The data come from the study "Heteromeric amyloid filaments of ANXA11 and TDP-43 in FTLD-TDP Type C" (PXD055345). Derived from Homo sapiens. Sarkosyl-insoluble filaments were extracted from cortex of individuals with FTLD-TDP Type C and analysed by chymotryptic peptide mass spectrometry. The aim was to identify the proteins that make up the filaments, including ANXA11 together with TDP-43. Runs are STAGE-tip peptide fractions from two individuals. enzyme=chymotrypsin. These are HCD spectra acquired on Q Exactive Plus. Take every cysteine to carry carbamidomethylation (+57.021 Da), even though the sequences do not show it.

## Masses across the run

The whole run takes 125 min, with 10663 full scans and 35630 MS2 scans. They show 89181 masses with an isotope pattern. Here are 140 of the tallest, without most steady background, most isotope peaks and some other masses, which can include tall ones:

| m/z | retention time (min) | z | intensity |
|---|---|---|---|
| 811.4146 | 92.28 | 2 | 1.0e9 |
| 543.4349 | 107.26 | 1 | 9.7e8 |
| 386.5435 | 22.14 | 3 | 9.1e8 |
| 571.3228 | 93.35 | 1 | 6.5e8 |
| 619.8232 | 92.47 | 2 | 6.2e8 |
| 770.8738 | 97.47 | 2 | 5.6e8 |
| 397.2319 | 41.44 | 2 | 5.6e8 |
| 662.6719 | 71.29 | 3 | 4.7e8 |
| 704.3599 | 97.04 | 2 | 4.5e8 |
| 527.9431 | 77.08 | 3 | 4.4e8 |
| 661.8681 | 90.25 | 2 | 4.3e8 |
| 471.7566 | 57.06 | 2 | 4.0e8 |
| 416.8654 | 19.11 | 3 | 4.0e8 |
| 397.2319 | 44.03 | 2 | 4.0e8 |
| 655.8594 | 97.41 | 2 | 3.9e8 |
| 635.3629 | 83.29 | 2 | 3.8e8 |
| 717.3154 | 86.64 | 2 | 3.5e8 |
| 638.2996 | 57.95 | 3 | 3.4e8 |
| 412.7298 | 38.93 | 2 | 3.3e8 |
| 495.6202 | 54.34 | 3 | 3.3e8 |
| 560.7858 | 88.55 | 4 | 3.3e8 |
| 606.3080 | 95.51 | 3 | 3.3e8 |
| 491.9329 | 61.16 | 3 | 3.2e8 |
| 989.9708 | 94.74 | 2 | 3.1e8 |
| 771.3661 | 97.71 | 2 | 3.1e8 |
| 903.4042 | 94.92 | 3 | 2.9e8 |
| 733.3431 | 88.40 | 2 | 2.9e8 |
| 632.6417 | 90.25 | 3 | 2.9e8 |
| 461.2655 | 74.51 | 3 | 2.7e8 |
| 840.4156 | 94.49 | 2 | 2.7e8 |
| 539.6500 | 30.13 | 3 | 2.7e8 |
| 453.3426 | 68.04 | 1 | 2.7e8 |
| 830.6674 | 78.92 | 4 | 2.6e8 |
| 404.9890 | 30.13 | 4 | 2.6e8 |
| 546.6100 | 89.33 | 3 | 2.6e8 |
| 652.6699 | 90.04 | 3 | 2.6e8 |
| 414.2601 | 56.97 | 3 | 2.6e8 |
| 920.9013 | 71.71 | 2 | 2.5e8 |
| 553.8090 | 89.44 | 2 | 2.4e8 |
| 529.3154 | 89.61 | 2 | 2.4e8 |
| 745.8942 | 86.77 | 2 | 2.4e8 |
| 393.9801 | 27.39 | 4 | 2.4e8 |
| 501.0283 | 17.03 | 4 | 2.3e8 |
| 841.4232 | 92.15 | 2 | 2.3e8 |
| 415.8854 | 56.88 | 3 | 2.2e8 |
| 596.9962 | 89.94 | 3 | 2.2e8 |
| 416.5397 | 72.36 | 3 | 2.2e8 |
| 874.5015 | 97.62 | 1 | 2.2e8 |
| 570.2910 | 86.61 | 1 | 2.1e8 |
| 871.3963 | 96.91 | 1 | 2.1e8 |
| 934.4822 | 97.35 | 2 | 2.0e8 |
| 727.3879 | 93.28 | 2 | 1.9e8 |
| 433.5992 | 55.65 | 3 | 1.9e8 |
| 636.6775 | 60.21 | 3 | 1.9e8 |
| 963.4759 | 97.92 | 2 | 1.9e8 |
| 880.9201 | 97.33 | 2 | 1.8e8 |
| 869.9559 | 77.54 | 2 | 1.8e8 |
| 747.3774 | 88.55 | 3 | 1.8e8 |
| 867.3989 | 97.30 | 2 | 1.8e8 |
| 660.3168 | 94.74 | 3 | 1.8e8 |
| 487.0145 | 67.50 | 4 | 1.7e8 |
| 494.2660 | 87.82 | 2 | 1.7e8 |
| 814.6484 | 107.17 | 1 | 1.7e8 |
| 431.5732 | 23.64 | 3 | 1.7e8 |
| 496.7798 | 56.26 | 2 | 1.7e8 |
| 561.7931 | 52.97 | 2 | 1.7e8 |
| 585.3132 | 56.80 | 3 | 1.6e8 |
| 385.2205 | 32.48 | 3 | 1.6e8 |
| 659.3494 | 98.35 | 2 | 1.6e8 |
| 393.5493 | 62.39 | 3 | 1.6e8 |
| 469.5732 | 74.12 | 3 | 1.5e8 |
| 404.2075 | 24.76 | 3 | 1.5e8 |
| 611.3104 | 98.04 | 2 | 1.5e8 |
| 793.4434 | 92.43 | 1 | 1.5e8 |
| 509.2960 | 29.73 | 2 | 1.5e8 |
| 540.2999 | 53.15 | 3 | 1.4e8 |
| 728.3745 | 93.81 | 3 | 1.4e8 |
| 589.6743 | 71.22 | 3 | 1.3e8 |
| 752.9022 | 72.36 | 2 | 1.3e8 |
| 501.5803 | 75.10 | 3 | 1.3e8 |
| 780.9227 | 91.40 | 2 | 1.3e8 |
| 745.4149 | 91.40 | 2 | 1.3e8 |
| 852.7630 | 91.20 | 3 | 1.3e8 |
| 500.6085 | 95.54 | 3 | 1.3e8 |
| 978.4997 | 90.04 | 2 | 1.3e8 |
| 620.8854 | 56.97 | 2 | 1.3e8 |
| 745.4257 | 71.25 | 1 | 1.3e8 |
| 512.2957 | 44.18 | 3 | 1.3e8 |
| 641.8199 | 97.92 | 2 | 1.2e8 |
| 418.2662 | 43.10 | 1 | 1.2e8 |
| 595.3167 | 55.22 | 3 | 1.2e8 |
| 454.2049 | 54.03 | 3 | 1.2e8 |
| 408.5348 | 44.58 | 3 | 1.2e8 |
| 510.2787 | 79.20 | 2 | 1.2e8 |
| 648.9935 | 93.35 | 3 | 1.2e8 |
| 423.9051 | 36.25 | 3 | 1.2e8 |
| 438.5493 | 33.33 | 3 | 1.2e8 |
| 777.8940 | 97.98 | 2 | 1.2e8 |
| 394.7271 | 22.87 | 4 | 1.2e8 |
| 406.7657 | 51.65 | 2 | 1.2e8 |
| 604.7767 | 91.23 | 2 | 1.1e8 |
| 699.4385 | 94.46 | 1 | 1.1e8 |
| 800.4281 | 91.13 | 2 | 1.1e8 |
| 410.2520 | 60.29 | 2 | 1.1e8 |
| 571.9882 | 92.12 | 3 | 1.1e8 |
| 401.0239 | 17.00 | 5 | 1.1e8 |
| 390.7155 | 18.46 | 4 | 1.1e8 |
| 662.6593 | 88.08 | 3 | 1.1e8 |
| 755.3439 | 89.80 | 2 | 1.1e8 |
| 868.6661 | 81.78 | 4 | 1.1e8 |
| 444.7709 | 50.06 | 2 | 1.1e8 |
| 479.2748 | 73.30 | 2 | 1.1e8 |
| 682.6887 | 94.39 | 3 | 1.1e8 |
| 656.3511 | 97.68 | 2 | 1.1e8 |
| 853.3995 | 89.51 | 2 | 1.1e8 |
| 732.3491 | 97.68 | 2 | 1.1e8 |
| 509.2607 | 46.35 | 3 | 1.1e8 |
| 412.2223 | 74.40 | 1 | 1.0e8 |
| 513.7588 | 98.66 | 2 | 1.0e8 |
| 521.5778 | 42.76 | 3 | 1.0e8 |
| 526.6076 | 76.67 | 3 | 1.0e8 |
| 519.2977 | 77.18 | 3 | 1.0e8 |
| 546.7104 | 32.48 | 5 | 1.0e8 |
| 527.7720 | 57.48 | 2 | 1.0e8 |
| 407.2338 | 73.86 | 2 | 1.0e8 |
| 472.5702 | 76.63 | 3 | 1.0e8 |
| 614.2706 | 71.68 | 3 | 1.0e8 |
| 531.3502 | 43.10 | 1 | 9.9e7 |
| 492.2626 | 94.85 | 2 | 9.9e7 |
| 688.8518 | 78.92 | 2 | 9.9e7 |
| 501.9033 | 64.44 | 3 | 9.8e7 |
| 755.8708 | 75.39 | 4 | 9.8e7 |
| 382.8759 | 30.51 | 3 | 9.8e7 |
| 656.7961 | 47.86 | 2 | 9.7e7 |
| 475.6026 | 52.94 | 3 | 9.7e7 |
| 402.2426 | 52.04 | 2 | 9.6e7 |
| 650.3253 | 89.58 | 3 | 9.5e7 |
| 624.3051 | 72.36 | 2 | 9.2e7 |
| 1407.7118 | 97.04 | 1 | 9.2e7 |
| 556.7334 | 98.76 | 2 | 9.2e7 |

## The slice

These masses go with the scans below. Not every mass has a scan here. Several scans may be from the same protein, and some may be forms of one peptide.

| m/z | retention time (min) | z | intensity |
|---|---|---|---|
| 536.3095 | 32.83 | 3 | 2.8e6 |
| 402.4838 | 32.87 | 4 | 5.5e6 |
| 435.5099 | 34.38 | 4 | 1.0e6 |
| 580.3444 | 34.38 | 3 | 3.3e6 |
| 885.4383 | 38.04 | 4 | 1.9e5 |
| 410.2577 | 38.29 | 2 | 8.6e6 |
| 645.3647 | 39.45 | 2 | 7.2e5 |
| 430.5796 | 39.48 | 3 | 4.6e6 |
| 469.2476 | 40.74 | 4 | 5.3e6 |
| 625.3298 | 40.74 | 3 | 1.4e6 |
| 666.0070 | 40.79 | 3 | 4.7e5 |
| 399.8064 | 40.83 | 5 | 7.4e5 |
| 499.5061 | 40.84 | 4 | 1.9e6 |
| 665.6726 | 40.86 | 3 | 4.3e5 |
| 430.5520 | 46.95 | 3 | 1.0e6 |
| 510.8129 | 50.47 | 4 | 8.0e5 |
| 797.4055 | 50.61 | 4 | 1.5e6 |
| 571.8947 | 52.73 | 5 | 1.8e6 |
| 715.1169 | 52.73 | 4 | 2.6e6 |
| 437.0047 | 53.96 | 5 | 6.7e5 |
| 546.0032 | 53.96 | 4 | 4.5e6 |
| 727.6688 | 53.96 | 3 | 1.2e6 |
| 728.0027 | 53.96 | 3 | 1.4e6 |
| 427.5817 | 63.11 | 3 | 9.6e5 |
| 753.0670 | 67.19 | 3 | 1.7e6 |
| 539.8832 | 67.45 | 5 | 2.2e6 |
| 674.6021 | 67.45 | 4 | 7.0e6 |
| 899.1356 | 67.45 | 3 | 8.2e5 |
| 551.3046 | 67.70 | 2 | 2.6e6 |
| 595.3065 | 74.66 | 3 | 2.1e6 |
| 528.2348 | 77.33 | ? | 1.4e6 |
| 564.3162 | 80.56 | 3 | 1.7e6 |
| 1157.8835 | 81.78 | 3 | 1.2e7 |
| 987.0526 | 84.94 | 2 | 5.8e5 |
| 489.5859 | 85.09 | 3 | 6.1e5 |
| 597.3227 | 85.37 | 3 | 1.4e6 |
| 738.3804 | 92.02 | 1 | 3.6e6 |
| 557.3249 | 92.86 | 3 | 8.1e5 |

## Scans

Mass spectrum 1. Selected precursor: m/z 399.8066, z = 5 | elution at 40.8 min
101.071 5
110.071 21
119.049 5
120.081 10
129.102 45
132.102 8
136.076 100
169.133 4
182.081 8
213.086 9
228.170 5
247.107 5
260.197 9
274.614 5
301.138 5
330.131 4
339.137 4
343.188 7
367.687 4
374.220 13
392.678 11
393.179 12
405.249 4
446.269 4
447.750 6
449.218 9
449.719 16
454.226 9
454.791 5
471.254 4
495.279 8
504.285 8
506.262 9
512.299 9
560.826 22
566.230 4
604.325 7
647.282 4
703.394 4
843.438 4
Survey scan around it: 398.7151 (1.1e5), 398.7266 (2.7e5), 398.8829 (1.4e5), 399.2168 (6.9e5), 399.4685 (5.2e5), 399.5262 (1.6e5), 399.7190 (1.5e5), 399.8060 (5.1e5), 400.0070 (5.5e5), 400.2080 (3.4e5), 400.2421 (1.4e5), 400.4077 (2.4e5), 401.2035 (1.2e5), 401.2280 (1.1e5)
ID: GNHSSTQYPDVNHAKVKL [90%]
From: Malate dehydrogenase, cytoplasmic (MDH1, P40925)
Peak labels: [(132.10, "y1"), (260.20, "y2"), (405.25, "y7^2+"), (454.79, "y8^2+"), (512.30, "y9^2+"), (560.83, "y10^2+"), (374.22, "y10^3+"), (446.27, "y8-NH3^2+"), (566.23, "b6-H2O"), (213.09, "int PD"), (228.17, "int KV"), (393.18, "int TQY"), (101.07, "imm. Q"), (110.07, "imm. H"), (136.08, "imm. Y")]

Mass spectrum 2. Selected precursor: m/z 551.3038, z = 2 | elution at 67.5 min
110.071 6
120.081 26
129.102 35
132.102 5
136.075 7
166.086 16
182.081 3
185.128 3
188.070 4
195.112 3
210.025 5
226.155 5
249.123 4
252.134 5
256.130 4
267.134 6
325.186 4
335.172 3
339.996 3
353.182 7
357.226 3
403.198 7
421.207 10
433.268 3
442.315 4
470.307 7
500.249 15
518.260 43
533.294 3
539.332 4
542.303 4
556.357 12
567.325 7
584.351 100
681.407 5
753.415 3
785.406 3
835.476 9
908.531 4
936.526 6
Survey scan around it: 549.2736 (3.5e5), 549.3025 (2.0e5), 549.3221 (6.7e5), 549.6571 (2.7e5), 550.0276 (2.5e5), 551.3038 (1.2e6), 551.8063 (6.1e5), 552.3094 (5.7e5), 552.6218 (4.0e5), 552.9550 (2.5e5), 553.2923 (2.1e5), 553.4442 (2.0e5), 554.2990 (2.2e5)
ID: RVTLNPPGTF [99%]
From: NADH dehydrogenase [ubiquinone] 1 alpha subcomplex subunit 11 (NDUFA11, Q86Y39)
Peak labels: [(166.09, "y1"), (267.13, "y2"), (421.21, "y4"), (518.26, "y5"), (357.23, "b3"), (470.31, "b4"), (584.35, "b5"), (681.41, "b6"), (835.48, "b8"), (936.53, "b9"), (249.12, "y2-H2O"), (403.20, "y4-H2O"), (500.25, "y5-H2O"), (567.33, "b5-NH3"), (442.32, "a4"), (556.36, "a5"), (908.53, "a9"), (542.30, "prec-H2O^2+"), (195.11, "int PP"), (252.13, "int PPG"), (256.13, "int PGT"), (325.19, "int LNP"), (353.18, "int PPGT"), (120.08, "imm. F")]

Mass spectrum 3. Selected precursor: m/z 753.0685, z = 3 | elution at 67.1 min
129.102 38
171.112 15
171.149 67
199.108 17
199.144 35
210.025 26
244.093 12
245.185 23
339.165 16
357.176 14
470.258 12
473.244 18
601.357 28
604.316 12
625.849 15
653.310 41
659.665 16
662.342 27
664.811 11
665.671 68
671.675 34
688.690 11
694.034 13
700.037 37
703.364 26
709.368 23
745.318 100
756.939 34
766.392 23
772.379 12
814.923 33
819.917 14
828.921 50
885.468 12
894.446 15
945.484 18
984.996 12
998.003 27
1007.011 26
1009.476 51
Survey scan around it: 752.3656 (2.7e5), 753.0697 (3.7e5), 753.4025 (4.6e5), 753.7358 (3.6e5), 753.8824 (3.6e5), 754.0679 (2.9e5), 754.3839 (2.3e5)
ID: AGSNRSGDLRDAQKSIPTGTIL [60%] / anything else [40%]
From: Solute carrier family 12 member 5 (SLC12A5, Q9H2X9), if the peptide is right
Peak labels: [(245.19, "y2"), (601.36, "y6"), (756.94, "y14^2+"), (745.32, "b8"), (664.81, "b13^2+"), (772.38, "b15^2+"), (828.92, "b16^2+"), (1007.01, "b20^2+"), (819.92, "b16-H2O^2+"), (998.00, "b20-H2O^2+"), (357.18, "int PTGT"), (470.26, "int PTGTI")]

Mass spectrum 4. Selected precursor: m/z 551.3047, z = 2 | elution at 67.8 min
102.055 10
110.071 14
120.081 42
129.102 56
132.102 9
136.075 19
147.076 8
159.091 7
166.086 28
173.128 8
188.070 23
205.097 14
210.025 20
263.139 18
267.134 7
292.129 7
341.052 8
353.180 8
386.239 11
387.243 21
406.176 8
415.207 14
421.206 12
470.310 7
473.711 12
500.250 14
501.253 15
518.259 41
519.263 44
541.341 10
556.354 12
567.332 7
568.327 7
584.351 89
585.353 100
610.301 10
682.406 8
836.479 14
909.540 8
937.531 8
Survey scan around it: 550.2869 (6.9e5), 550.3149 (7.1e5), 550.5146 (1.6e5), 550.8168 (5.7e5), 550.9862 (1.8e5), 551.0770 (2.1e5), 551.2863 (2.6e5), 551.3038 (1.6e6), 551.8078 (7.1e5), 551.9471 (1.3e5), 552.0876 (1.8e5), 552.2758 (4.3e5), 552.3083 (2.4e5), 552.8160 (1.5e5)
The same precursor as scan 2 and at about the same time. The peaks in common include scan 2's b4, b5, y1, y2, y4 and y5.
ID: RVTLNPPGTF [99%]
From: NADH dehydrogenase [ubiquinone] 1 alpha subcomplex subunit 11 (NDUFA11, Q86Y39)
Peak labels: [(166.09, "y1"), (267.13, "y2"), (421.21, "y4"), (518.26, "y5"), (470.31, "b4"), (584.35, "b5"), (500.25, "y5-H2O"), (556.35, "a5"), (353.18, "int PPGT"), (120.08, "imm. F")]

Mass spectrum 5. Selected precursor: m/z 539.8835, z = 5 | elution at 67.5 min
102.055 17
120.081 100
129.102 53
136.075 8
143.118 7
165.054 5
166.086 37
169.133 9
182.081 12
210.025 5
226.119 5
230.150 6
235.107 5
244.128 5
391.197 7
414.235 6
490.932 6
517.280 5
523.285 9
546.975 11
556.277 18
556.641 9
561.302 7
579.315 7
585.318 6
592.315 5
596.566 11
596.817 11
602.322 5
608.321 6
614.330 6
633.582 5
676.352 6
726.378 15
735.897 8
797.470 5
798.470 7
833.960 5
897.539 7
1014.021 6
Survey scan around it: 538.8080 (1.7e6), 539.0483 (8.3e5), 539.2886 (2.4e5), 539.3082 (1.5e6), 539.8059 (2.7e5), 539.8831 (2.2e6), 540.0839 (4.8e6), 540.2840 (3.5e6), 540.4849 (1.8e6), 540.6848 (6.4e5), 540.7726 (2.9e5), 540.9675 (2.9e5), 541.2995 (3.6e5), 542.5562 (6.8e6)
ID: TKDKSVAEKNKGPSPVSSEGIKDFF [90%]
From: Solute carrier family 12 member 5 (SLC12A5, Q9H2X9)
Peak labels: [(166.09, "y1"), (556.28, "y4"), (726.38, "y6"), (230.15, "b2"), (735.90, "b14^2+"), (490.93, "b14^3+"), (523.29, "b15^3+"), (833.96, "b16^2+"), (585.32, "b17^3+"), (614.33, "b18^3+"), (1014.02, "b20^2+"), (676.35, "b20^3+"), (244.13, "int KD"), (391.20, "int KDF"), (414.24, "int GIKD"), (102.06, "imm. E"), (120.08, "imm. F")]

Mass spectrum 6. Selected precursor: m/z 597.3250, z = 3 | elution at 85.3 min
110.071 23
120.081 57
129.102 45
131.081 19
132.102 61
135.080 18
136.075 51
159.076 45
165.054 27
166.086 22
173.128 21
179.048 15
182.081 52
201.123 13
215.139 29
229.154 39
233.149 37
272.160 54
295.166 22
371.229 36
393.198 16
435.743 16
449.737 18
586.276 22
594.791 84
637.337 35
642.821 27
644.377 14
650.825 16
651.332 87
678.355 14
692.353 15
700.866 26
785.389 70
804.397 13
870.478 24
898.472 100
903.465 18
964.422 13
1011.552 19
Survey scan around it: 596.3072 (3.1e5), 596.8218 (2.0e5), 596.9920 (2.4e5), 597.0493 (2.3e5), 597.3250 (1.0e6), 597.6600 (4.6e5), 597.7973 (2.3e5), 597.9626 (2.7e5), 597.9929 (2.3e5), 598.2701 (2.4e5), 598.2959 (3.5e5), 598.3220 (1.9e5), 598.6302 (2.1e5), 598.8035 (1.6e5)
ID: RDKFGEAVNGNLVVGTL picked at isotope +1 [90%]
From: Solute carrier family 12 member 5 (SLC12A5, Q9H2X9)
Peak labels: [(132.10, "y1"), (233.15, "y2"), (804.40, "b7"), (903.47, "b8"), (594.79, "b11^2+"), (651.33, "b12^2+"), (700.87, "b13^2+"), (215.14, "y2-H2O"), (272.16, "y3-H2O"), (371.23, "y4-H2O"), (586.28, "b11-NH3^2+"), (642.82, "b12-NH3^2+"), (692.35, "b13-NH3^2+"), (131.08, "int GT-CO"), (159.08, "int GT"), (120.08, "imm. F")]

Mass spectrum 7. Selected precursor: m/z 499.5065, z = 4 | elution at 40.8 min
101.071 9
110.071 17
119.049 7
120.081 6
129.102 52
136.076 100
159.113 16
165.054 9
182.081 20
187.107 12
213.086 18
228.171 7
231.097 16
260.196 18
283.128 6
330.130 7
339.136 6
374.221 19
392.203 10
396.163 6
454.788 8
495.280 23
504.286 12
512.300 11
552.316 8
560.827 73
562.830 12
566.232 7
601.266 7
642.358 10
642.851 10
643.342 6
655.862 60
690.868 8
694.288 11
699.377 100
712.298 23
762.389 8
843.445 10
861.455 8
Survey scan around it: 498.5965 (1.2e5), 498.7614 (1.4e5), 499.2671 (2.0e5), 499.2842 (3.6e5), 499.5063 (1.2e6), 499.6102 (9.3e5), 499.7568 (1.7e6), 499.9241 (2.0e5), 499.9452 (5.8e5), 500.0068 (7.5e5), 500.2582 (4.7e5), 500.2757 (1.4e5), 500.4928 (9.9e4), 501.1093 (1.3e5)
The same neutral mass as scan 1, in a different charge state and at about the same time. The peaks in common include scan 1's y2, y8^2+, y9^2+, y10^2+ and y10^3+.
ID: GNHSSTQYPDVNHAKVKL [90%]
From: Malate dehydrogenase, cytoplasmic (MDH1, P40925)
Peak labels: [(260.20, "y2"), (454.79, "y8^2+"), (512.30, "y9^2+"), (560.83, "y10^2+"), (374.22, "y10^3+"), (642.36, "y11^2+"), (396.16, "b4"), (712.30, "b7"), (552.32, "y10-NH3^2+"), (566.23, "b6-H2O"), (694.29, "b7-H2O"), (213.09, "int PD"), (228.17, "int KV"), (101.07, "imm. Q"), (110.07, "imm. H"), (136.08, "imm. Y")]

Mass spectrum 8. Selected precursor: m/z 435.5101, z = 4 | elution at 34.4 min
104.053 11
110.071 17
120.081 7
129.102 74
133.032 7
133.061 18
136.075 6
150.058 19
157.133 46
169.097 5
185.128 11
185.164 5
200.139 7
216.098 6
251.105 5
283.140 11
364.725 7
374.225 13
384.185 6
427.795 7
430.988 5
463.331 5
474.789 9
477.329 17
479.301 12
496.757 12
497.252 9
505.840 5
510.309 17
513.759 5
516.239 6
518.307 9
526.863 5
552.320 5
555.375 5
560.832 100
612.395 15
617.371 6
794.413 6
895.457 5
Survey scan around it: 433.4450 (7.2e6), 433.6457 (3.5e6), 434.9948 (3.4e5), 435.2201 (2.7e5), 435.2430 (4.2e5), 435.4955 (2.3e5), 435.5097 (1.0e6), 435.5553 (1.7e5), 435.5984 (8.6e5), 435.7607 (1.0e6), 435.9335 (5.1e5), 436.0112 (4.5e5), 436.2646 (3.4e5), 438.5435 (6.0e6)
ID: AKKSVKVIVVGNPANTN [90%]
From: Malate dehydrogenase, cytoplasmic (MDH1, P40925)
Peak labels: [(133.06, "y1"), (516.24, "y5"), (200.14, "b2"), (427.80, "b8^2+"), (477.33, "b9^2+"), (526.86, "b10^2+"), (555.38, "b11^2+"), (612.40, "b12^2+"), (216.10, "y2-H2O")]

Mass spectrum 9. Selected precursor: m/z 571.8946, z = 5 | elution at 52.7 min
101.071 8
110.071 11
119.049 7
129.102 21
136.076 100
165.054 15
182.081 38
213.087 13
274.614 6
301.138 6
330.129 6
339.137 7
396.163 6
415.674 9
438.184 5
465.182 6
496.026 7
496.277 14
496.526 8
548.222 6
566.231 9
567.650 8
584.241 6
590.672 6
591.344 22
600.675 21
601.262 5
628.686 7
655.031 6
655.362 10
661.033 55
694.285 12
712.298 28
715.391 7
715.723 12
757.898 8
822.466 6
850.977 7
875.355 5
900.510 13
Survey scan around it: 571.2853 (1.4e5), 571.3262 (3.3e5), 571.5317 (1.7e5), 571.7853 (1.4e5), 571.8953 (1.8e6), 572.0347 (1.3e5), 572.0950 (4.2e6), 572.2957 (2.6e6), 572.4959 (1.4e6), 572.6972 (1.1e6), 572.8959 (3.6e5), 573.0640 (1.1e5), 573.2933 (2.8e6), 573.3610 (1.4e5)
Compared with scan 7, this peptide measures about 860.44 Da heavier. Shared peaks include that scan's b4 and b7. Shifted by that mass, divided by the ion's charge: that scan's y10^3+ to 661.03 (y18^3+ here).
ID: GNHSSTQYPDVNHAKVKLQGKEVGVY [60%] / anything else [40%]
From: Malate dehydrogenase, cytoplasmic (MDH1, P40925), if the peptide is right
Peak labels: [(182.08, "y1"), (628.69, "y17^3+"), (661.03, "y18^3+"), (715.39, "y19^3+"), (396.16, "b4"), (584.24, "b6"), (712.30, "b7"), (875.36, "b8"), (438.18, "b8^2+"), (465.18, "b5-H2O"), (566.23, "b6-H2O"), (694.29, "b7-H2O"), (213.09, "int PD"), (101.07, "imm. Q"), (110.07, "imm. H"), (136.08, "imm. Y"), (715.72, "y19^3+ 13C")]

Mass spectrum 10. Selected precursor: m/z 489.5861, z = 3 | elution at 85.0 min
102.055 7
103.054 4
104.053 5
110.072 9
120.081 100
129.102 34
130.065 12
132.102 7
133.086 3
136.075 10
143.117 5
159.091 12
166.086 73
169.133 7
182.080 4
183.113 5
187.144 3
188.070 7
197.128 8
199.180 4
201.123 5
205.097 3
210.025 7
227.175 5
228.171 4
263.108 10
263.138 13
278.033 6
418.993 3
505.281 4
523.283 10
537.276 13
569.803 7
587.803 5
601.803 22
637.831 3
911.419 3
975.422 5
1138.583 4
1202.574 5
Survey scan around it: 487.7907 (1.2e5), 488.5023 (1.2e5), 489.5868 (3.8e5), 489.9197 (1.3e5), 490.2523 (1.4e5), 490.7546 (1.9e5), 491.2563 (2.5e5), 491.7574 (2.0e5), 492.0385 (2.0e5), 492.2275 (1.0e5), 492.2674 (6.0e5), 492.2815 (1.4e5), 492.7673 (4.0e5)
ID: VKM[Oxidation]GRLEGWEVF [85%] / anything else [15%]
From: NADH dehydrogenase [ubiquinone] 1 alpha subcomplex subunit 11 (NDUFA11, Q86Y39)
Peak labels: [(166.09, "y1"), (228.17, "b2"), (537.28, "b9^2+"), (601.80, "b10^2+"), (102.06, "imm. E"), (104.05, "imm. M"), (120.08, "imm. F"), (159.09, "imm. W")]

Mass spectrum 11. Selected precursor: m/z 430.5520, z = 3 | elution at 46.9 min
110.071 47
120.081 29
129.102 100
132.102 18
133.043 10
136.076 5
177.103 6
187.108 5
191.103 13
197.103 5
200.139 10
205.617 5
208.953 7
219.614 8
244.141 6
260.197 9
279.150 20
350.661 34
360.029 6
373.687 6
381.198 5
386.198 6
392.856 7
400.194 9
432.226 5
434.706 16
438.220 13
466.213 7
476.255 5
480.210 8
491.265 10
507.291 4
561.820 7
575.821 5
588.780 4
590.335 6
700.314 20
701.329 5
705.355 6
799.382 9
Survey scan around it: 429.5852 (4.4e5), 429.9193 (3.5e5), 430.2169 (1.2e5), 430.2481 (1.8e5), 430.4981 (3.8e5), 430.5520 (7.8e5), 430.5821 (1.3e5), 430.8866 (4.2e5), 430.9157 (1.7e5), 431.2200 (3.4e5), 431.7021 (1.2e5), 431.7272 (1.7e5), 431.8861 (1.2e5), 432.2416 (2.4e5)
ID: SRHGFDVCAKL [99%]
From: Solute carrier family 12 member 5 (SLC12A5, Q9H2X9)
Peak labels: [(132.10, "y1"), (260.20, "y2"), (491.27, "y4"), (590.34, "y5"), (705.36, "y6"), (244.14, "b2"), (381.20, "b3"), (191.10, "b3^2+"), (438.22, "b4"), (219.61, "b4^2+"), (700.31, "b6"), (350.66, "b6^2+"), (799.38, "b7"), (400.19, "b7^2+"), (480.21, "b8^2+"), (200.14, "int AK"), (110.07, "imm. H"), (120.08, "imm. F"), (133.04, "imm. C(cam)")]

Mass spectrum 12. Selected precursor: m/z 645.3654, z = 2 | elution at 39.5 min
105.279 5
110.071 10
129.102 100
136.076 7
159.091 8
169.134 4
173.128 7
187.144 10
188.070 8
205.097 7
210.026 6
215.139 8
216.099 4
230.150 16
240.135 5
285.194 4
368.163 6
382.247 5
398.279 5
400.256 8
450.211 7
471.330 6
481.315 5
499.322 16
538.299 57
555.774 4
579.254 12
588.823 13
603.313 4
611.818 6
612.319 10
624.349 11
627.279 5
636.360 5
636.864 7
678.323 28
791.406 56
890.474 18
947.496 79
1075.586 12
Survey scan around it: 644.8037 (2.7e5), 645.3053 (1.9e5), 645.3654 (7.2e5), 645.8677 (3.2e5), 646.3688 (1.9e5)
ID: LTKGVIVERSGM [99%]
From: Solute carrier family 12 member 5 (SLC12A5, Q9H2X9)
Peak labels: [(450.21, "y4"), (579.25, "y5"), (678.32, "y6"), (791.41, "y7"), (890.47, "y8"), (947.50, "y9"), (1075.59, "y10"), (538.30, "y10^2+"), (588.82, "y11^2+"), (215.14, "b2"), (400.26, "b4"), (499.32, "b5"), (382.25, "b4-H2O"), (481.32, "b5-H2O"), (187.14, "a2"), (471.33, "a5"), (636.36, "prec-H2O^2+"), (230.15, "int TK"), (636.86, "prec-H2O^2+ 13C")]

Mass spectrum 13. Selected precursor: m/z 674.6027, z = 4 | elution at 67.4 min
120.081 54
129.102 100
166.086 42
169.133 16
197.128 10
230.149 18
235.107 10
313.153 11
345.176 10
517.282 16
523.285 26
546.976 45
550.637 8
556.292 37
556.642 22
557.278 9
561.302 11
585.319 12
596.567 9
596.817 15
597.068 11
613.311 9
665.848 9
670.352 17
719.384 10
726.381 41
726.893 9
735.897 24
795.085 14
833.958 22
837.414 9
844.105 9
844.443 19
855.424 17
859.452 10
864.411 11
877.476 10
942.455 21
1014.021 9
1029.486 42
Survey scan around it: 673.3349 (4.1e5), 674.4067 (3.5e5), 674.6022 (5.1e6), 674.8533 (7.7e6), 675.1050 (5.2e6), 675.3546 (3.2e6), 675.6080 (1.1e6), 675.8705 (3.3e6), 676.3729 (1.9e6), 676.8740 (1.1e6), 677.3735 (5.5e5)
The same neutral mass as scan 5, at another charge and at about the same time. The peaks in common include scan 5's b2, b14^2+, b15^3+, b16^2+, b17^3+, b20^2+, y1 and y6.
ID: TKDKSVAEKNKGPSPVSSEGIKDFF [99%]
From: Solute carrier family 12 member 5 (SLC12A5, Q9H2X9)
Peak labels: [(166.09, "y1"), (313.15, "y2"), (726.38, "y6"), (855.42, "y7"), (942.46, "y8"), (1029.49, "y9"), (613.31, "y11^2+"), (230.15, "b2"), (345.18, "b3"), (859.45, "b8"), (735.90, "b14^2+"), (523.29, "b15^3+"), (833.96, "b16^2+"), (877.48, "b17^2+"), (585.32, "b17^3+"), (1014.02, "b20^2+"), (795.09, "b23^3+"), (844.11, "b24^3+"), (837.41, "y7-H2O"), (726.89, "b14-H2O^2+"), (670.35, "prec-NH3^4+"), (169.13, "int PV-CO"), (197.13, "int PV"), (120.08, "imm. F"), (844.44, "b24^3+ 13C")]

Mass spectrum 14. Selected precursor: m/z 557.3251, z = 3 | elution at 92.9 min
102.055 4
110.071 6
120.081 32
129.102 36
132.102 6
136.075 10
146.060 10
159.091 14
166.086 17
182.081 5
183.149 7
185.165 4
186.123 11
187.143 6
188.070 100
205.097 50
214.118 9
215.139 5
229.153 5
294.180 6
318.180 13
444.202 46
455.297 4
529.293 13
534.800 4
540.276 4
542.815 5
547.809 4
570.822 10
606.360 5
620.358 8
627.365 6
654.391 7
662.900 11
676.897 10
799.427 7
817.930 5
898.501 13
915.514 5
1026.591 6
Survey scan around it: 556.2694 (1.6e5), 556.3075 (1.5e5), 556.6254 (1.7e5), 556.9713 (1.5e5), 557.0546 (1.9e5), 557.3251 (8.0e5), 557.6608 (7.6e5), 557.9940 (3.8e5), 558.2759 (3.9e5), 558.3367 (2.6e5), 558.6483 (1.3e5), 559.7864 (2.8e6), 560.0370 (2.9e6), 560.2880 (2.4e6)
ID: KLGVTANDVKNVIIW [99%]
From: Malate dehydrogenase, cytoplasmic (MDH1, P40925)
Peak labels: [(205.10, "y1"), (318.18, "y2"), (799.43, "b8"), (898.50, "b9"), (1026.59, "b10"), (570.82, "b11^2+"), (620.36, "b12^2+"), (676.90, "b13^2+"), (455.30, "int KNVI"), (159.09, "imm. W")]

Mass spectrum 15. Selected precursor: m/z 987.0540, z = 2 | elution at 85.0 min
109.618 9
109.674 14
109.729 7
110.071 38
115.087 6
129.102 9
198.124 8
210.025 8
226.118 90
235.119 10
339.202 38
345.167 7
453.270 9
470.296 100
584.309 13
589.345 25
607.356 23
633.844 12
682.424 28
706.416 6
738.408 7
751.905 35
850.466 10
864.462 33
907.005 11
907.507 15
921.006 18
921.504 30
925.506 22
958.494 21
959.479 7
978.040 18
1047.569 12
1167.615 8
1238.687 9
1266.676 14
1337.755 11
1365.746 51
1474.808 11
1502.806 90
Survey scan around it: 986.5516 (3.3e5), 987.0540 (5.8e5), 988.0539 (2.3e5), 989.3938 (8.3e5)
ID: VLVRVDQDQNVVHPQLL picked at isotope +1 [99%]
From: Solute carrier family 12 member 5 (SLC12A5, Q9H2X9)
Peak labels: [(470.30, "y4"), (607.36, "y5"), (682.42, "b6"), (925.51, "b8"), (1167.62, "b10"), (584.31, "b10^2+"), (1266.68, "b11"), (633.84, "b11^2+"), (1365.75, "b12"), (1502.81, "b13"), (751.91, "b13^2+"), (864.46, "b15^2+"), (921.01, "b16^2+"), (453.27, "y4-NH3"), (907.51, "b8-H2O"), (1238.69, "a11"), (1337.76, "a12"), (1474.81, "a13"), (978.04, "prec-NH3^2+"), (198.12, "int PQ-CO"), (226.12, "int PQ"), (235.12, "int HP"), (339.20, "int PQL"), (110.07, "imm. H"), (921.50, "b16^2+ 13C")]

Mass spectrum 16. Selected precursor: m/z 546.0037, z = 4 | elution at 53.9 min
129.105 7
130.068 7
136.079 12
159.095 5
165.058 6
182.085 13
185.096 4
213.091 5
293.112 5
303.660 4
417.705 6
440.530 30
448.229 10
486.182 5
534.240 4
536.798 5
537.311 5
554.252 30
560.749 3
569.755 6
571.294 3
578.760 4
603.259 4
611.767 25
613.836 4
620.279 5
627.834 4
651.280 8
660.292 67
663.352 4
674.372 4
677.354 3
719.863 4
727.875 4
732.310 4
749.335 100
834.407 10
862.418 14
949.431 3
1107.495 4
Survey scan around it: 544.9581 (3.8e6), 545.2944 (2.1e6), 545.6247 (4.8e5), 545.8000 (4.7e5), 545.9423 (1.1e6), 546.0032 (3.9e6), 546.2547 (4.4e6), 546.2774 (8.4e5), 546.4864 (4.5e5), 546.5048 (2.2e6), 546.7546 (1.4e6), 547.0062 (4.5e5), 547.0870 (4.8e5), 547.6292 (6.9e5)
ID: RQYWDIPDGTDCHRKAY [99%]
From: NADH dehydrogenase [ubiquinone] 1 alpha subcomplex subunit 11 (NDUFA11, Q86Y39)
Peak labels: [(537.31, "y4"), (674.37, "y5"), (834.41, "y6"), (417.71, "y6^2+"), (949.43, "y7"), (1107.50, "y9"), (554.25, "y9^2+"), (611.77, "y10^2+"), (660.29, "y11^2+"), (440.53, "y11^3+"), (448.23, "b3"), (749.34, "b5"), (862.42, "b6"), (732.31, "b5-NH3"), (486.18, "int PDGTD")]

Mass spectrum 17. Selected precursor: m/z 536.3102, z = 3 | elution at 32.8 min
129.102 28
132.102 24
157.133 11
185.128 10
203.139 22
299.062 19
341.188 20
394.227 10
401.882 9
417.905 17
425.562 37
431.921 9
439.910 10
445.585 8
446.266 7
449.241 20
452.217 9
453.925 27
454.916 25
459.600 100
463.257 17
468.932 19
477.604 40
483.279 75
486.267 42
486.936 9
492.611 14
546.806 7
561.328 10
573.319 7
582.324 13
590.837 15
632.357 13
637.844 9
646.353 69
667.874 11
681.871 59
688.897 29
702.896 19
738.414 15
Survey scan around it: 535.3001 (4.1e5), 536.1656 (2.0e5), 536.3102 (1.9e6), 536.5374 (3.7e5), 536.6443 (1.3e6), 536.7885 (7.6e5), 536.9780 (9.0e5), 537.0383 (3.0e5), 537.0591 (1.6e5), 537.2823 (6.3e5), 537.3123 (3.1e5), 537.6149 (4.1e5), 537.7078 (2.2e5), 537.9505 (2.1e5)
ID: TRLDHNRAKAQIAL [90%]
From: Malate dehydrogenase, cytoplasmic (MDH1, P40925)
Peak labels: [(132.10, "y1"), (203.14, "y2"), (561.33, "y10^2+"), (486.27, "b4"), (546.81, "b9^2+"), (582.32, "b10^2+"), (646.35, "b11^2+"), (702.90, "b12^2+"), (738.41, "b13^2+"), (185.13, "y2-H2O"), (573.32, "b10-H2O^2+"), (637.84, "b11-NH3^2+")]

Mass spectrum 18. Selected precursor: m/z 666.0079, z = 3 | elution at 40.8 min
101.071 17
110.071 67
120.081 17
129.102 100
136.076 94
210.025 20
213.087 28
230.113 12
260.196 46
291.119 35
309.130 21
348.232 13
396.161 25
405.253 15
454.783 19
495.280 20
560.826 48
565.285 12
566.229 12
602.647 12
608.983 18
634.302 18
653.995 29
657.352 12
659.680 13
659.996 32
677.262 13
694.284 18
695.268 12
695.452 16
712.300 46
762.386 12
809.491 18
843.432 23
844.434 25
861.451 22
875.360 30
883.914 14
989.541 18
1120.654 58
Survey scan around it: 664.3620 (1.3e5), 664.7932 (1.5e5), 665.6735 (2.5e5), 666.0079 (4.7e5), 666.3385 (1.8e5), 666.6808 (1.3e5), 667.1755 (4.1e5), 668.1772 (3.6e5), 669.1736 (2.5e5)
ID: GNHSSTQYPDVNHAKVKL picked at isotope +1 [90%]
From: Malate dehydrogenase, cytoplasmic (MDH1, P40925)
Peak labels: [(260.20, "y2"), (695.45, "y6"), (348.23, "y6^2+"), (809.49, "y7"), (405.25, "y7^2+"), (454.78, "y8^2+"), (1120.65, "y10"), (560.83, "y10^2+"), (309.13, "b3"), (396.16, "b4"), (712.30, "b7"), (875.36, "b8"), (291.12, "b3-H2O"), (566.23, "b6-H2O"), (694.28, "b7-H2O"), (695.27, "b7-NH3"), (660.00, "prec-NH3^3+"), (213.09, "int PD"), (230.11, "int TQ"), (101.07, "imm. Q"), (110.07, "imm. H"), (136.08, "imm. Y")]

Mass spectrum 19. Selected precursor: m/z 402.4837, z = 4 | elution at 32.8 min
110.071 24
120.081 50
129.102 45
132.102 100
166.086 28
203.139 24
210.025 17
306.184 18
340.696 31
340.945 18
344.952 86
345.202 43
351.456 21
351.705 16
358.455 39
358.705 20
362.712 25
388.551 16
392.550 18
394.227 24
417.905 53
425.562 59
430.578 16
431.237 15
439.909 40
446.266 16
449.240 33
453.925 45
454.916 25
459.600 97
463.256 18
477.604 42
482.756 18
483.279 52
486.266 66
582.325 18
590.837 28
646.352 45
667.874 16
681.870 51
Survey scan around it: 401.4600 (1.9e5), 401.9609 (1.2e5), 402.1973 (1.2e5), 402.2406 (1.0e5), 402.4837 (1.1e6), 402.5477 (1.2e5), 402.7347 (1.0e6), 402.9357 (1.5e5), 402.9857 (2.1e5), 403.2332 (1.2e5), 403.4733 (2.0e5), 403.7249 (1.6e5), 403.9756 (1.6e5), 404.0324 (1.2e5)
Same neutral mass as scan 17, in a different charge state and at about the same time. Recurring here: that scan's b4, b10^2+, b11^2+, y1 and y2.
ID: TRLDHNRAKAQIAL [90%]
From: Malate dehydrogenase, cytoplasmic (MDH1, P40925)
Peak labels: [(132.10, "y1"), (203.14, "y2"), (486.27, "b4"), (482.76, "b8^2+"), (582.33, "b10^2+"), (388.55, "b10^3+"), (646.35, "b11^2+"), (431.24, "b11^3+"), (110.07, "imm. H")]

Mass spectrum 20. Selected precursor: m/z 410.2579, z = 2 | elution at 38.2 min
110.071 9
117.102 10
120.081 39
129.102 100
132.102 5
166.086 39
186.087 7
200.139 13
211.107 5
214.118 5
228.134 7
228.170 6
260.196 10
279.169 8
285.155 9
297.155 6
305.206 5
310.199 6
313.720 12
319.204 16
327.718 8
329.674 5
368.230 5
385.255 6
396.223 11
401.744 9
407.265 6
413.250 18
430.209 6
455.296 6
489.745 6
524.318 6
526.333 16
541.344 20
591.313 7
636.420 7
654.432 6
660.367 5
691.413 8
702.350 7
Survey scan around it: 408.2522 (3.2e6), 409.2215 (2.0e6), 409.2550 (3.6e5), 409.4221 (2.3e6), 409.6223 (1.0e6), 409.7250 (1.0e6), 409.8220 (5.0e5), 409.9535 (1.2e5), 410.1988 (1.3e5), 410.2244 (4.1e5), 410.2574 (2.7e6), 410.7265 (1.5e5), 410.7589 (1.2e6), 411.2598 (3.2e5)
ID: KANVKIF [99%]
From: Malate dehydrogenase, cytoplasmic (MDH1, P40925)
Peak labels: [(166.09, "y1"), (279.17, "y2"), (407.27, "y3"), (691.41, "y6"), (200.14, "b2"), (413.25, "b4"), (541.34, "b5"), (654.43, "b6"), (327.72, "b6^2+"), (297.16, "b3-NH3"), (396.22, "b4-NH3"), (524.32, "b5-NH3"), (636.42, "b6-H2O"), (319.20, "b6-NH3^2+"), (385.26, "a4"), (401.74, "prec-NH3^2+"), (186.09, "int AN"), (214.12, "int NV"), (228.17, "int VK"), (285.16, "int ANV"), (455.30, "int NVKI"), (120.08, "imm. F")]

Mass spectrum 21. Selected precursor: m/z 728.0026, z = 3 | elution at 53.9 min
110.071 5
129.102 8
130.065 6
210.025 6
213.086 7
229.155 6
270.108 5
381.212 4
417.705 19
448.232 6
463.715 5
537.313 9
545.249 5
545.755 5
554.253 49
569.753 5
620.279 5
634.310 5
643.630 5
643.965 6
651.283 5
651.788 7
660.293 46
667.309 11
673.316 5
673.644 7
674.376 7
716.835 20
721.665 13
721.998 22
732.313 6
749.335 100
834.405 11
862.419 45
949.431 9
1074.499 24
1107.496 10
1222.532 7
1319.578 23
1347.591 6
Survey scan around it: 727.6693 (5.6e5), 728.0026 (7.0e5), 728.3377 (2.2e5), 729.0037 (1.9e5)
ID: RQYWDIPDGTDCHRKAY picked at isotope +1 [99%]
From: NADH dehydrogenase [ubiquinone] 1 alpha subcomplex subunit 11 (NDUFA11, Q86Y39)
Peak labels: [(381.21, "y3"), (537.31, "y4"), (674.38, "y5"), (834.41, "y6"), (417.71, "y6^2+"), (949.43, "y7"), (1107.50, "y9"), (554.25, "y9^2+"), (1222.53, "y10"), (1319.58, "y11"), (660.29, "y11^2+"), (716.84, "y12^2+"), (448.23, "b3"), (634.31, "b4"), (749.34, "b5"), (862.42, "b6"), (1074.50, "b8"), (1347.59, "b11"), (545.25, "y9-H2O^2+"), (651.28, "y11-H2O^2+"), (732.31, "b5-NH3"), (721.67, "prec-H2O^3+"), (722.00, "prec-NH3^3+"), (213.09, "int PD"), (270.11, "int PDG"), (110.07, "imm. H"), (545.76, "y9-H2O^2+ 13C"), (651.79, "y11-H2O^2+ 13C")]

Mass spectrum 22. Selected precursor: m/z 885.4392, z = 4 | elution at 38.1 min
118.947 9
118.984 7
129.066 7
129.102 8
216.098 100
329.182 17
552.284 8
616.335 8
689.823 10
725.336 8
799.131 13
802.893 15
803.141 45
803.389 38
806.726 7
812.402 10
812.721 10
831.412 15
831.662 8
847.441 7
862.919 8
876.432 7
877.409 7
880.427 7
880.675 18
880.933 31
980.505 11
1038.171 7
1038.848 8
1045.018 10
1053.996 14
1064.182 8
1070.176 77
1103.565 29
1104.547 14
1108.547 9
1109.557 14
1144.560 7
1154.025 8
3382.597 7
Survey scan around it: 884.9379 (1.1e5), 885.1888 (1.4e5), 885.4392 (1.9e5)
ID: TNLPQGSREHEEAENNEGGKKKPVQAPRMGTF picked at isotope +2 [35%] / TNLPQGSREHEEAENN[Deamidated]EGGKKKPVQAPRMGTF picked at isotope +1 [15%] / TNLPQGSREHEEAEN[Deamidated]NEGGKKKPVQAPRMGTF picked at isotope +1 [10%] / anything else [40%]
The 1 Da shift has two readings: isotope or deamidation.
From: Solute carrier family 12 member 5 (SLC12A5, Q9H2X9), if the peptide is right
Peak labels under the best match: [(1103.57, "y10"), (552.28, "y10^2+"), (616.34, "y11^2+"), (1144.56, "y21^2+"), (1070.18, "y29^3+"), (802.89, "y29^4+"), (216.10, "b2"), (329.18, "b3"), (689.82, "b12^2+"), (725.34, "b13^2+"), (880.43, "prec-H2O^4+"), (880.68, "prec-NH3^4+"), (803.14, "y29^4+ 13C"), (803.39, "y29^4+ 13C2"), (880.93, "prec-NH3^4+ 13C")]

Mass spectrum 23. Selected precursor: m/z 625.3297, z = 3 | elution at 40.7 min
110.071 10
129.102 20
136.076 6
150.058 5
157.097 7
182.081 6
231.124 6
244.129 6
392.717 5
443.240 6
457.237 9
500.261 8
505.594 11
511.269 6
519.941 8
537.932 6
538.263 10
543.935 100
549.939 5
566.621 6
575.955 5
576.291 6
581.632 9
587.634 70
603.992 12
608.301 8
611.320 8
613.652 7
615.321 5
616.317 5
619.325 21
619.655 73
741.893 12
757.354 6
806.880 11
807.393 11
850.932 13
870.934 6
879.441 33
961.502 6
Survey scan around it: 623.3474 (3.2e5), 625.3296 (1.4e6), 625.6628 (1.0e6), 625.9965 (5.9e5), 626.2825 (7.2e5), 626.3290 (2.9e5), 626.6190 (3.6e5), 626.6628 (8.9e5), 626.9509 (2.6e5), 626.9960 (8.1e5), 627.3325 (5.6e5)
ID: VGSMPRREGMERKDLL [90%]
From: Malate dehydrogenase, cytoplasmic (MDH1, P40925)
Peak labels: [(157.10, "b2"), (244.13, "b3"), (392.72, "b7^2+"), (457.24, "b8^2+"), (615.32, "y10-NH3^2+"), (741.89, "y12-NH3^2+"), (850.93, "y14-NH3^2+"), (879.44, "y15-NH3^2+"), (806.88, "b14-NH3^2+"), (129.10, "a2"), (619.33, "prec-H2O^3+"), (619.66, "prec-NH3^3+")]

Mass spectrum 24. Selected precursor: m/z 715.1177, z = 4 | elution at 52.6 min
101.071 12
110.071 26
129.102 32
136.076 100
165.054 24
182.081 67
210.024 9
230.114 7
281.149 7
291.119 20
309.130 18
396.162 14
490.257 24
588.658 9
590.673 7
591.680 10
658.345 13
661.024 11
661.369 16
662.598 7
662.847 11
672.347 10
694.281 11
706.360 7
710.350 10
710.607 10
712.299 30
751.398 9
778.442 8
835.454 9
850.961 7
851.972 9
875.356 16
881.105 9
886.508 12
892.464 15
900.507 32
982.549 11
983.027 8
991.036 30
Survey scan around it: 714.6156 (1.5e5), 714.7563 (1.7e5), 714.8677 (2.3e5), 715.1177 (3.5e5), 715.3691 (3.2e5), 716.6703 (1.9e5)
ID: GNHSSTQYPDVNHAKVKLQGKEVGVY picked at isotope +2 [90%]
From: Malate dehydrogenase, cytoplasmic (MDH1, P40925)
Peak labels: [(182.08, "y1"), (281.15, "y2"), (751.40, "y7"), (778.44, "y14^2+"), (991.04, "y18^2+"), (661.02, "y18^3+"), (309.13, "b3"), (396.16, "b4"), (712.30, "b7"), (875.36, "b8"), (291.12, "b3-H2O"), (694.28, "b7-H2O"), (710.35, "prec-NH3^4+"), (230.11, "int TQ"), (101.07, "imm. Q"), (110.07, "imm. H"), (136.08, "imm. Y"), (710.61, "prec-NH3^4+ 13C")]

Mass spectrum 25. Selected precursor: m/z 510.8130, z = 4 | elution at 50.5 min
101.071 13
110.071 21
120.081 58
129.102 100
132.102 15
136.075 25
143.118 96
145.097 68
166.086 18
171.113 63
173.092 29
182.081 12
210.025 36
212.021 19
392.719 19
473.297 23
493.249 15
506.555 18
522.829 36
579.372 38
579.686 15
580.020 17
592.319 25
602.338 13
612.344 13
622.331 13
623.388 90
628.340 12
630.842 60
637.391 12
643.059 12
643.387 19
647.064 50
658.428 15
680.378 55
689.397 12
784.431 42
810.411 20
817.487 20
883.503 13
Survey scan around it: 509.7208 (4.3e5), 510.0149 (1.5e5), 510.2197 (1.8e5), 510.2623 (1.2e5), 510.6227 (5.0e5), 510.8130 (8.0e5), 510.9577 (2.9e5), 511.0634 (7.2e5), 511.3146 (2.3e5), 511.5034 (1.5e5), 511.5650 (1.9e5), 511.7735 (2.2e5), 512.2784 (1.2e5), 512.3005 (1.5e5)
ID: TAVRLNEVIVKKSRDAKL [99%]
From: Solute carrier family 12 member 5 (SLC12A5, Q9H2X9)
Peak labels: [(132.10, "y1"), (689.40, "y6"), (817.49, "y7"), (473.30, "y8^2+"), (522.83, "y9^2+"), (579.37, "y10^2+"), (623.39, "y16^3+"), (647.06, "y17^3+"), (173.09, "b2"), (784.43, "b7"), (392.72, "b7^2+"), (883.50, "b8"), (145.10, "a2"), (506.56, "prec-NH3^4+")]

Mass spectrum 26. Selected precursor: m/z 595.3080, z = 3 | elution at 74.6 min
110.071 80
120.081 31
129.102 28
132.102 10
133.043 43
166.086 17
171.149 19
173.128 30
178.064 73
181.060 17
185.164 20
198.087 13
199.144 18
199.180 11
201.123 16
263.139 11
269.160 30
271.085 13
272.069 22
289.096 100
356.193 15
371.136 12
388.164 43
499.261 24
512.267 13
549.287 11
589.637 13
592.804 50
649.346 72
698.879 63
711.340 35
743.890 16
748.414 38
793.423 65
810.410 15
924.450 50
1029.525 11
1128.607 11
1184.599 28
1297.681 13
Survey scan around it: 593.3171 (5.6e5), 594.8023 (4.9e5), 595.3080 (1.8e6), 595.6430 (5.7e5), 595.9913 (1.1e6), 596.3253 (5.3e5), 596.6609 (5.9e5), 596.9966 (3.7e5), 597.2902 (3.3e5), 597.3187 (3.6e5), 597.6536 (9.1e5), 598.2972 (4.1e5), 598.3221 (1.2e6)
ID: CQVVISSNLRDGVSHL [99%]
From: Solute carrier family 12 member 5 (SLC12A5, Q9H2X9)
Peak labels: [(132.10, "y1"), (269.16, "y2"), (356.19, "y3"), (549.29, "y10^2+"), (1184.60, "y11"), (592.80, "y11^2+"), (1297.68, "y12"), (649.35, "y12^2+"), (698.88, "y13^2+"), (748.41, "y14^2+"), (289.10, "b2"), (388.16, "b3"), (271.09, "b2-H2O"), (272.07, "b2-NH3"), (371.14, "b3-NH3"), (133.04, "a1"), (589.64, "prec-NH3^3+"), (171.15, "int VV-CO"), (173.13, "int IS-CO"), (199.14, "int VV"), (201.12, "int IS"), (499.26, "int NLRD"), (110.07, "imm. H")]

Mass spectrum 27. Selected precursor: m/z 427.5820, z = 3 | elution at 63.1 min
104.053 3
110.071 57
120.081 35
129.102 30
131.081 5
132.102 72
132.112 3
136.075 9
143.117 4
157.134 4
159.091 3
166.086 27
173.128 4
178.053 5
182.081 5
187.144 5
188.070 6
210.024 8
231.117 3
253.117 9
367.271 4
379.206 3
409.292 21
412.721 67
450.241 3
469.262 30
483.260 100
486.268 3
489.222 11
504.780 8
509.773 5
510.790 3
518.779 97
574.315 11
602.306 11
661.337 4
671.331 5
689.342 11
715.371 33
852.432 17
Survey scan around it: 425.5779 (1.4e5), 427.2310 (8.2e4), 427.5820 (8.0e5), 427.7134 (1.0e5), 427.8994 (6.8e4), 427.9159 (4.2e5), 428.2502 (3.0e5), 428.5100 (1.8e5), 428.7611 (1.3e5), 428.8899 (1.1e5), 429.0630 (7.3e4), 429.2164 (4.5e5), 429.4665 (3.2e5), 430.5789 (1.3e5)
ID: VRETTAGHLALL [99%]
From: Solute carrier family 12 member 5 (SLC12A5, Q9H2X9)
Peak labels: [(132.10, "y1"), (486.27, "b4"), (715.37, "b7"), (852.43, "b8"), (483.26, "b9^2+"), (518.78, "b10^2+"), (120.08, "b2-NH3^2+"), (509.77, "b10-H2O^2+"), (379.21, "int AGHL"), (110.07, "imm. H")]

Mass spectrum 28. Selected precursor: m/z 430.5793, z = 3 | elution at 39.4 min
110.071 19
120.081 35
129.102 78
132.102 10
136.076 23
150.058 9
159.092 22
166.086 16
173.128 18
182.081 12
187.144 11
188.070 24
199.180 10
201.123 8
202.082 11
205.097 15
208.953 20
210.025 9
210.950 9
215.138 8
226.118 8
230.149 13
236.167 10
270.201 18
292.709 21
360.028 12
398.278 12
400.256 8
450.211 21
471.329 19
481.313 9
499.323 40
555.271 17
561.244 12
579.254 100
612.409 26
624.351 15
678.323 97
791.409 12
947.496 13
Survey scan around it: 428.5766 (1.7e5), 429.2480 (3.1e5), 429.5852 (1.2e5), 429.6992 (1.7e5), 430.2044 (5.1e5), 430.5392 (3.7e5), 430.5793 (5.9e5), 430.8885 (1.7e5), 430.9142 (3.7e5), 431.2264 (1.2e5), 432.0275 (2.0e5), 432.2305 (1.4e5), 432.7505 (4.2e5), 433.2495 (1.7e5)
The same neutral mass as scan 12, at another charge and at about the same time. Shared peaks include scan 12's b2, b4, b5, y4, y5, y6, y7 and y9.
ID: LTKGVIVERSGM [99%]
From: Solute carrier family 12 member 5 (SLC12A5, Q9H2X9)
Peak labels: [(150.06, "y1"), (450.21, "y4"), (579.25, "y5"), (678.32, "y6"), (791.41, "y7"), (947.50, "y9"), (215.14, "b2"), (400.26, "b4"), (499.32, "b5"), (612.41, "b6"), (561.24, "y5-H2O"), (481.31, "b5-H2O"), (187.14, "a2"), (471.33, "a5"), (230.15, "int TK"), (398.28, "int KGVI")]

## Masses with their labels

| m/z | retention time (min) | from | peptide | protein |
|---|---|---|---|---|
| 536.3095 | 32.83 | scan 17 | TRLDHNRAKAQIAL | MDH1 |
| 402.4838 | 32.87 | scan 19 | TRLDHNRAKAQIAL | MDH1 |
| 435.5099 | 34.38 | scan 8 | AKKSVKVIVVGNPANTN | MDH1 |
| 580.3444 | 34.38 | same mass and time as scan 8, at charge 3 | AKKSVKVIVVGNPANTN | MDH1 |
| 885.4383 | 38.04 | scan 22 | TNLPQGSREHEEAENNEGGKKKPVQAPRMGTF picked at isotope +2 (only a guess) | SLC12A5, if the peptide is right |
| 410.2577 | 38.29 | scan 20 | KANVKIF | MDH1 |
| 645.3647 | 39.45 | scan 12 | LTKGVIVERSGM | SLC12A5 |
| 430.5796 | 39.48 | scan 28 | LTKGVIVERSGM | SLC12A5 |
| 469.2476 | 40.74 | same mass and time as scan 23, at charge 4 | VGSMPRREGMERKDLL | MDH1 |
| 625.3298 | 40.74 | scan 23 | VGSMPRREGMERKDLL | MDH1 |
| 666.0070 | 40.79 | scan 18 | GNHSSTQYPDVNHAKVKL picked at isotope +1 | MDH1 |
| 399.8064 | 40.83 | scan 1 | GNHSSTQYPDVNHAKVKL | MDH1 |
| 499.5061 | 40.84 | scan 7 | GNHSSTQYPDVNHAKVKL | MDH1 |
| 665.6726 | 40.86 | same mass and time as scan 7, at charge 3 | GNHSSTQYPDVNHAKVKL | MDH1 |
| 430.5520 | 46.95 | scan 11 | SRHGFDVCAKL | SLC12A5 |
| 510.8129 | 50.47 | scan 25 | TAVRLNEVIVKKSRDAKL | SLC12A5 |
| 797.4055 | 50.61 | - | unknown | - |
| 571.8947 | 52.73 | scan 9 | GNHSSTQYPDVNHAKVKLQGKEVGVY (uncertain) | MDH1, if the peptide is right |
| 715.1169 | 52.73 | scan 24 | GNHSSTQYPDVNHAKVKLQGKEVGVY picked at isotope +2 | MDH1 |
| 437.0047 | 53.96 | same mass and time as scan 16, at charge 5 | RQYWDIPDGTDCHRKAY | NDUFA11 |
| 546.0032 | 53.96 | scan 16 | RQYWDIPDGTDCHRKAY | NDUFA11 |
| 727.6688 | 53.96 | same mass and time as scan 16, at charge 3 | RQYWDIPDGTDCHRKAY | NDUFA11 |
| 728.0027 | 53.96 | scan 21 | RQYWDIPDGTDCHRKAY picked at isotope +1 | NDUFA11 |
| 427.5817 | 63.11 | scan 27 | VRETTAGHLALL | SLC12A5 |
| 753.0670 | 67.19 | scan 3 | AGSNRSGDLRDAQKSIPTGTIL (uncertain) | SLC12A5, if the peptide is right |
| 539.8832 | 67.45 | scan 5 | TKDKSVAEKNKGPSPVSSEGIKDFF | SLC12A5 |
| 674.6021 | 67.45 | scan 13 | TKDKSVAEKNKGPSPVSSEGIKDFF | SLC12A5 |
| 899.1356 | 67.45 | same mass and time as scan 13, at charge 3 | TKDKSVAEKNKGPSPVSSEGIKDFF | SLC12A5 |
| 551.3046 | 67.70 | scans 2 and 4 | RVTLNPPGTF | NDUFA11 |
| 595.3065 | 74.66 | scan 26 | CQVVISSNLRDGVSHL | SLC12A5 |
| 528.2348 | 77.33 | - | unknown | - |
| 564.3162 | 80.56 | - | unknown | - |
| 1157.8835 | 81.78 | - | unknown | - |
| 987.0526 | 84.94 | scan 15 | VLVRVDQDQNVVHPQLL picked at isotope +1 | SLC12A5 |
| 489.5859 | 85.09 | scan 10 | VKM[Oxidation]GRLEGWEVF | NDUFA11 |
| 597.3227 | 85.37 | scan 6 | RDKFGEAVNGNLVVGTL picked at isotope +1 | SLC12A5 |
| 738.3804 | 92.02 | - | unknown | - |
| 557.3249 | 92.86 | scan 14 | KLGVTANDVKNVIIW | MDH1 |

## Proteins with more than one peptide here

- Scans 1, 7, 8, 14, 17, 18, 19, 20, 23 and 24: 7 peptides of Malate dehydrogenase, cytoplasmic (MDH1, P40925). These scans cover residues 87-109, 120-136 and 156-210 of its 334 residues. Scan 9 may belong here too.
- Scans 2, 4, 10, 16 and 21: 3 peptides of NADH dehydrogenase [ubiquinone] 1 alpha subcomplex subunit 11 (NDUFA11, Q86Y39). These scans cover residues 7-23, 40-49 and 125-136 of its 141 residues.
- Scans 5, 6, 11, 12, 13, 15, 25, 26, 27 and 28: 8 peptides of Solute carrier family 12 member 5 (SLC12A5, Q9H2X9). These scans cover residues 318-328, 386-397, 486-502, 699-715, 765-780, 818-829, 1032-1056 and 1075-1092 of its 1139 residues. Scans 3 and 22 may belong here too.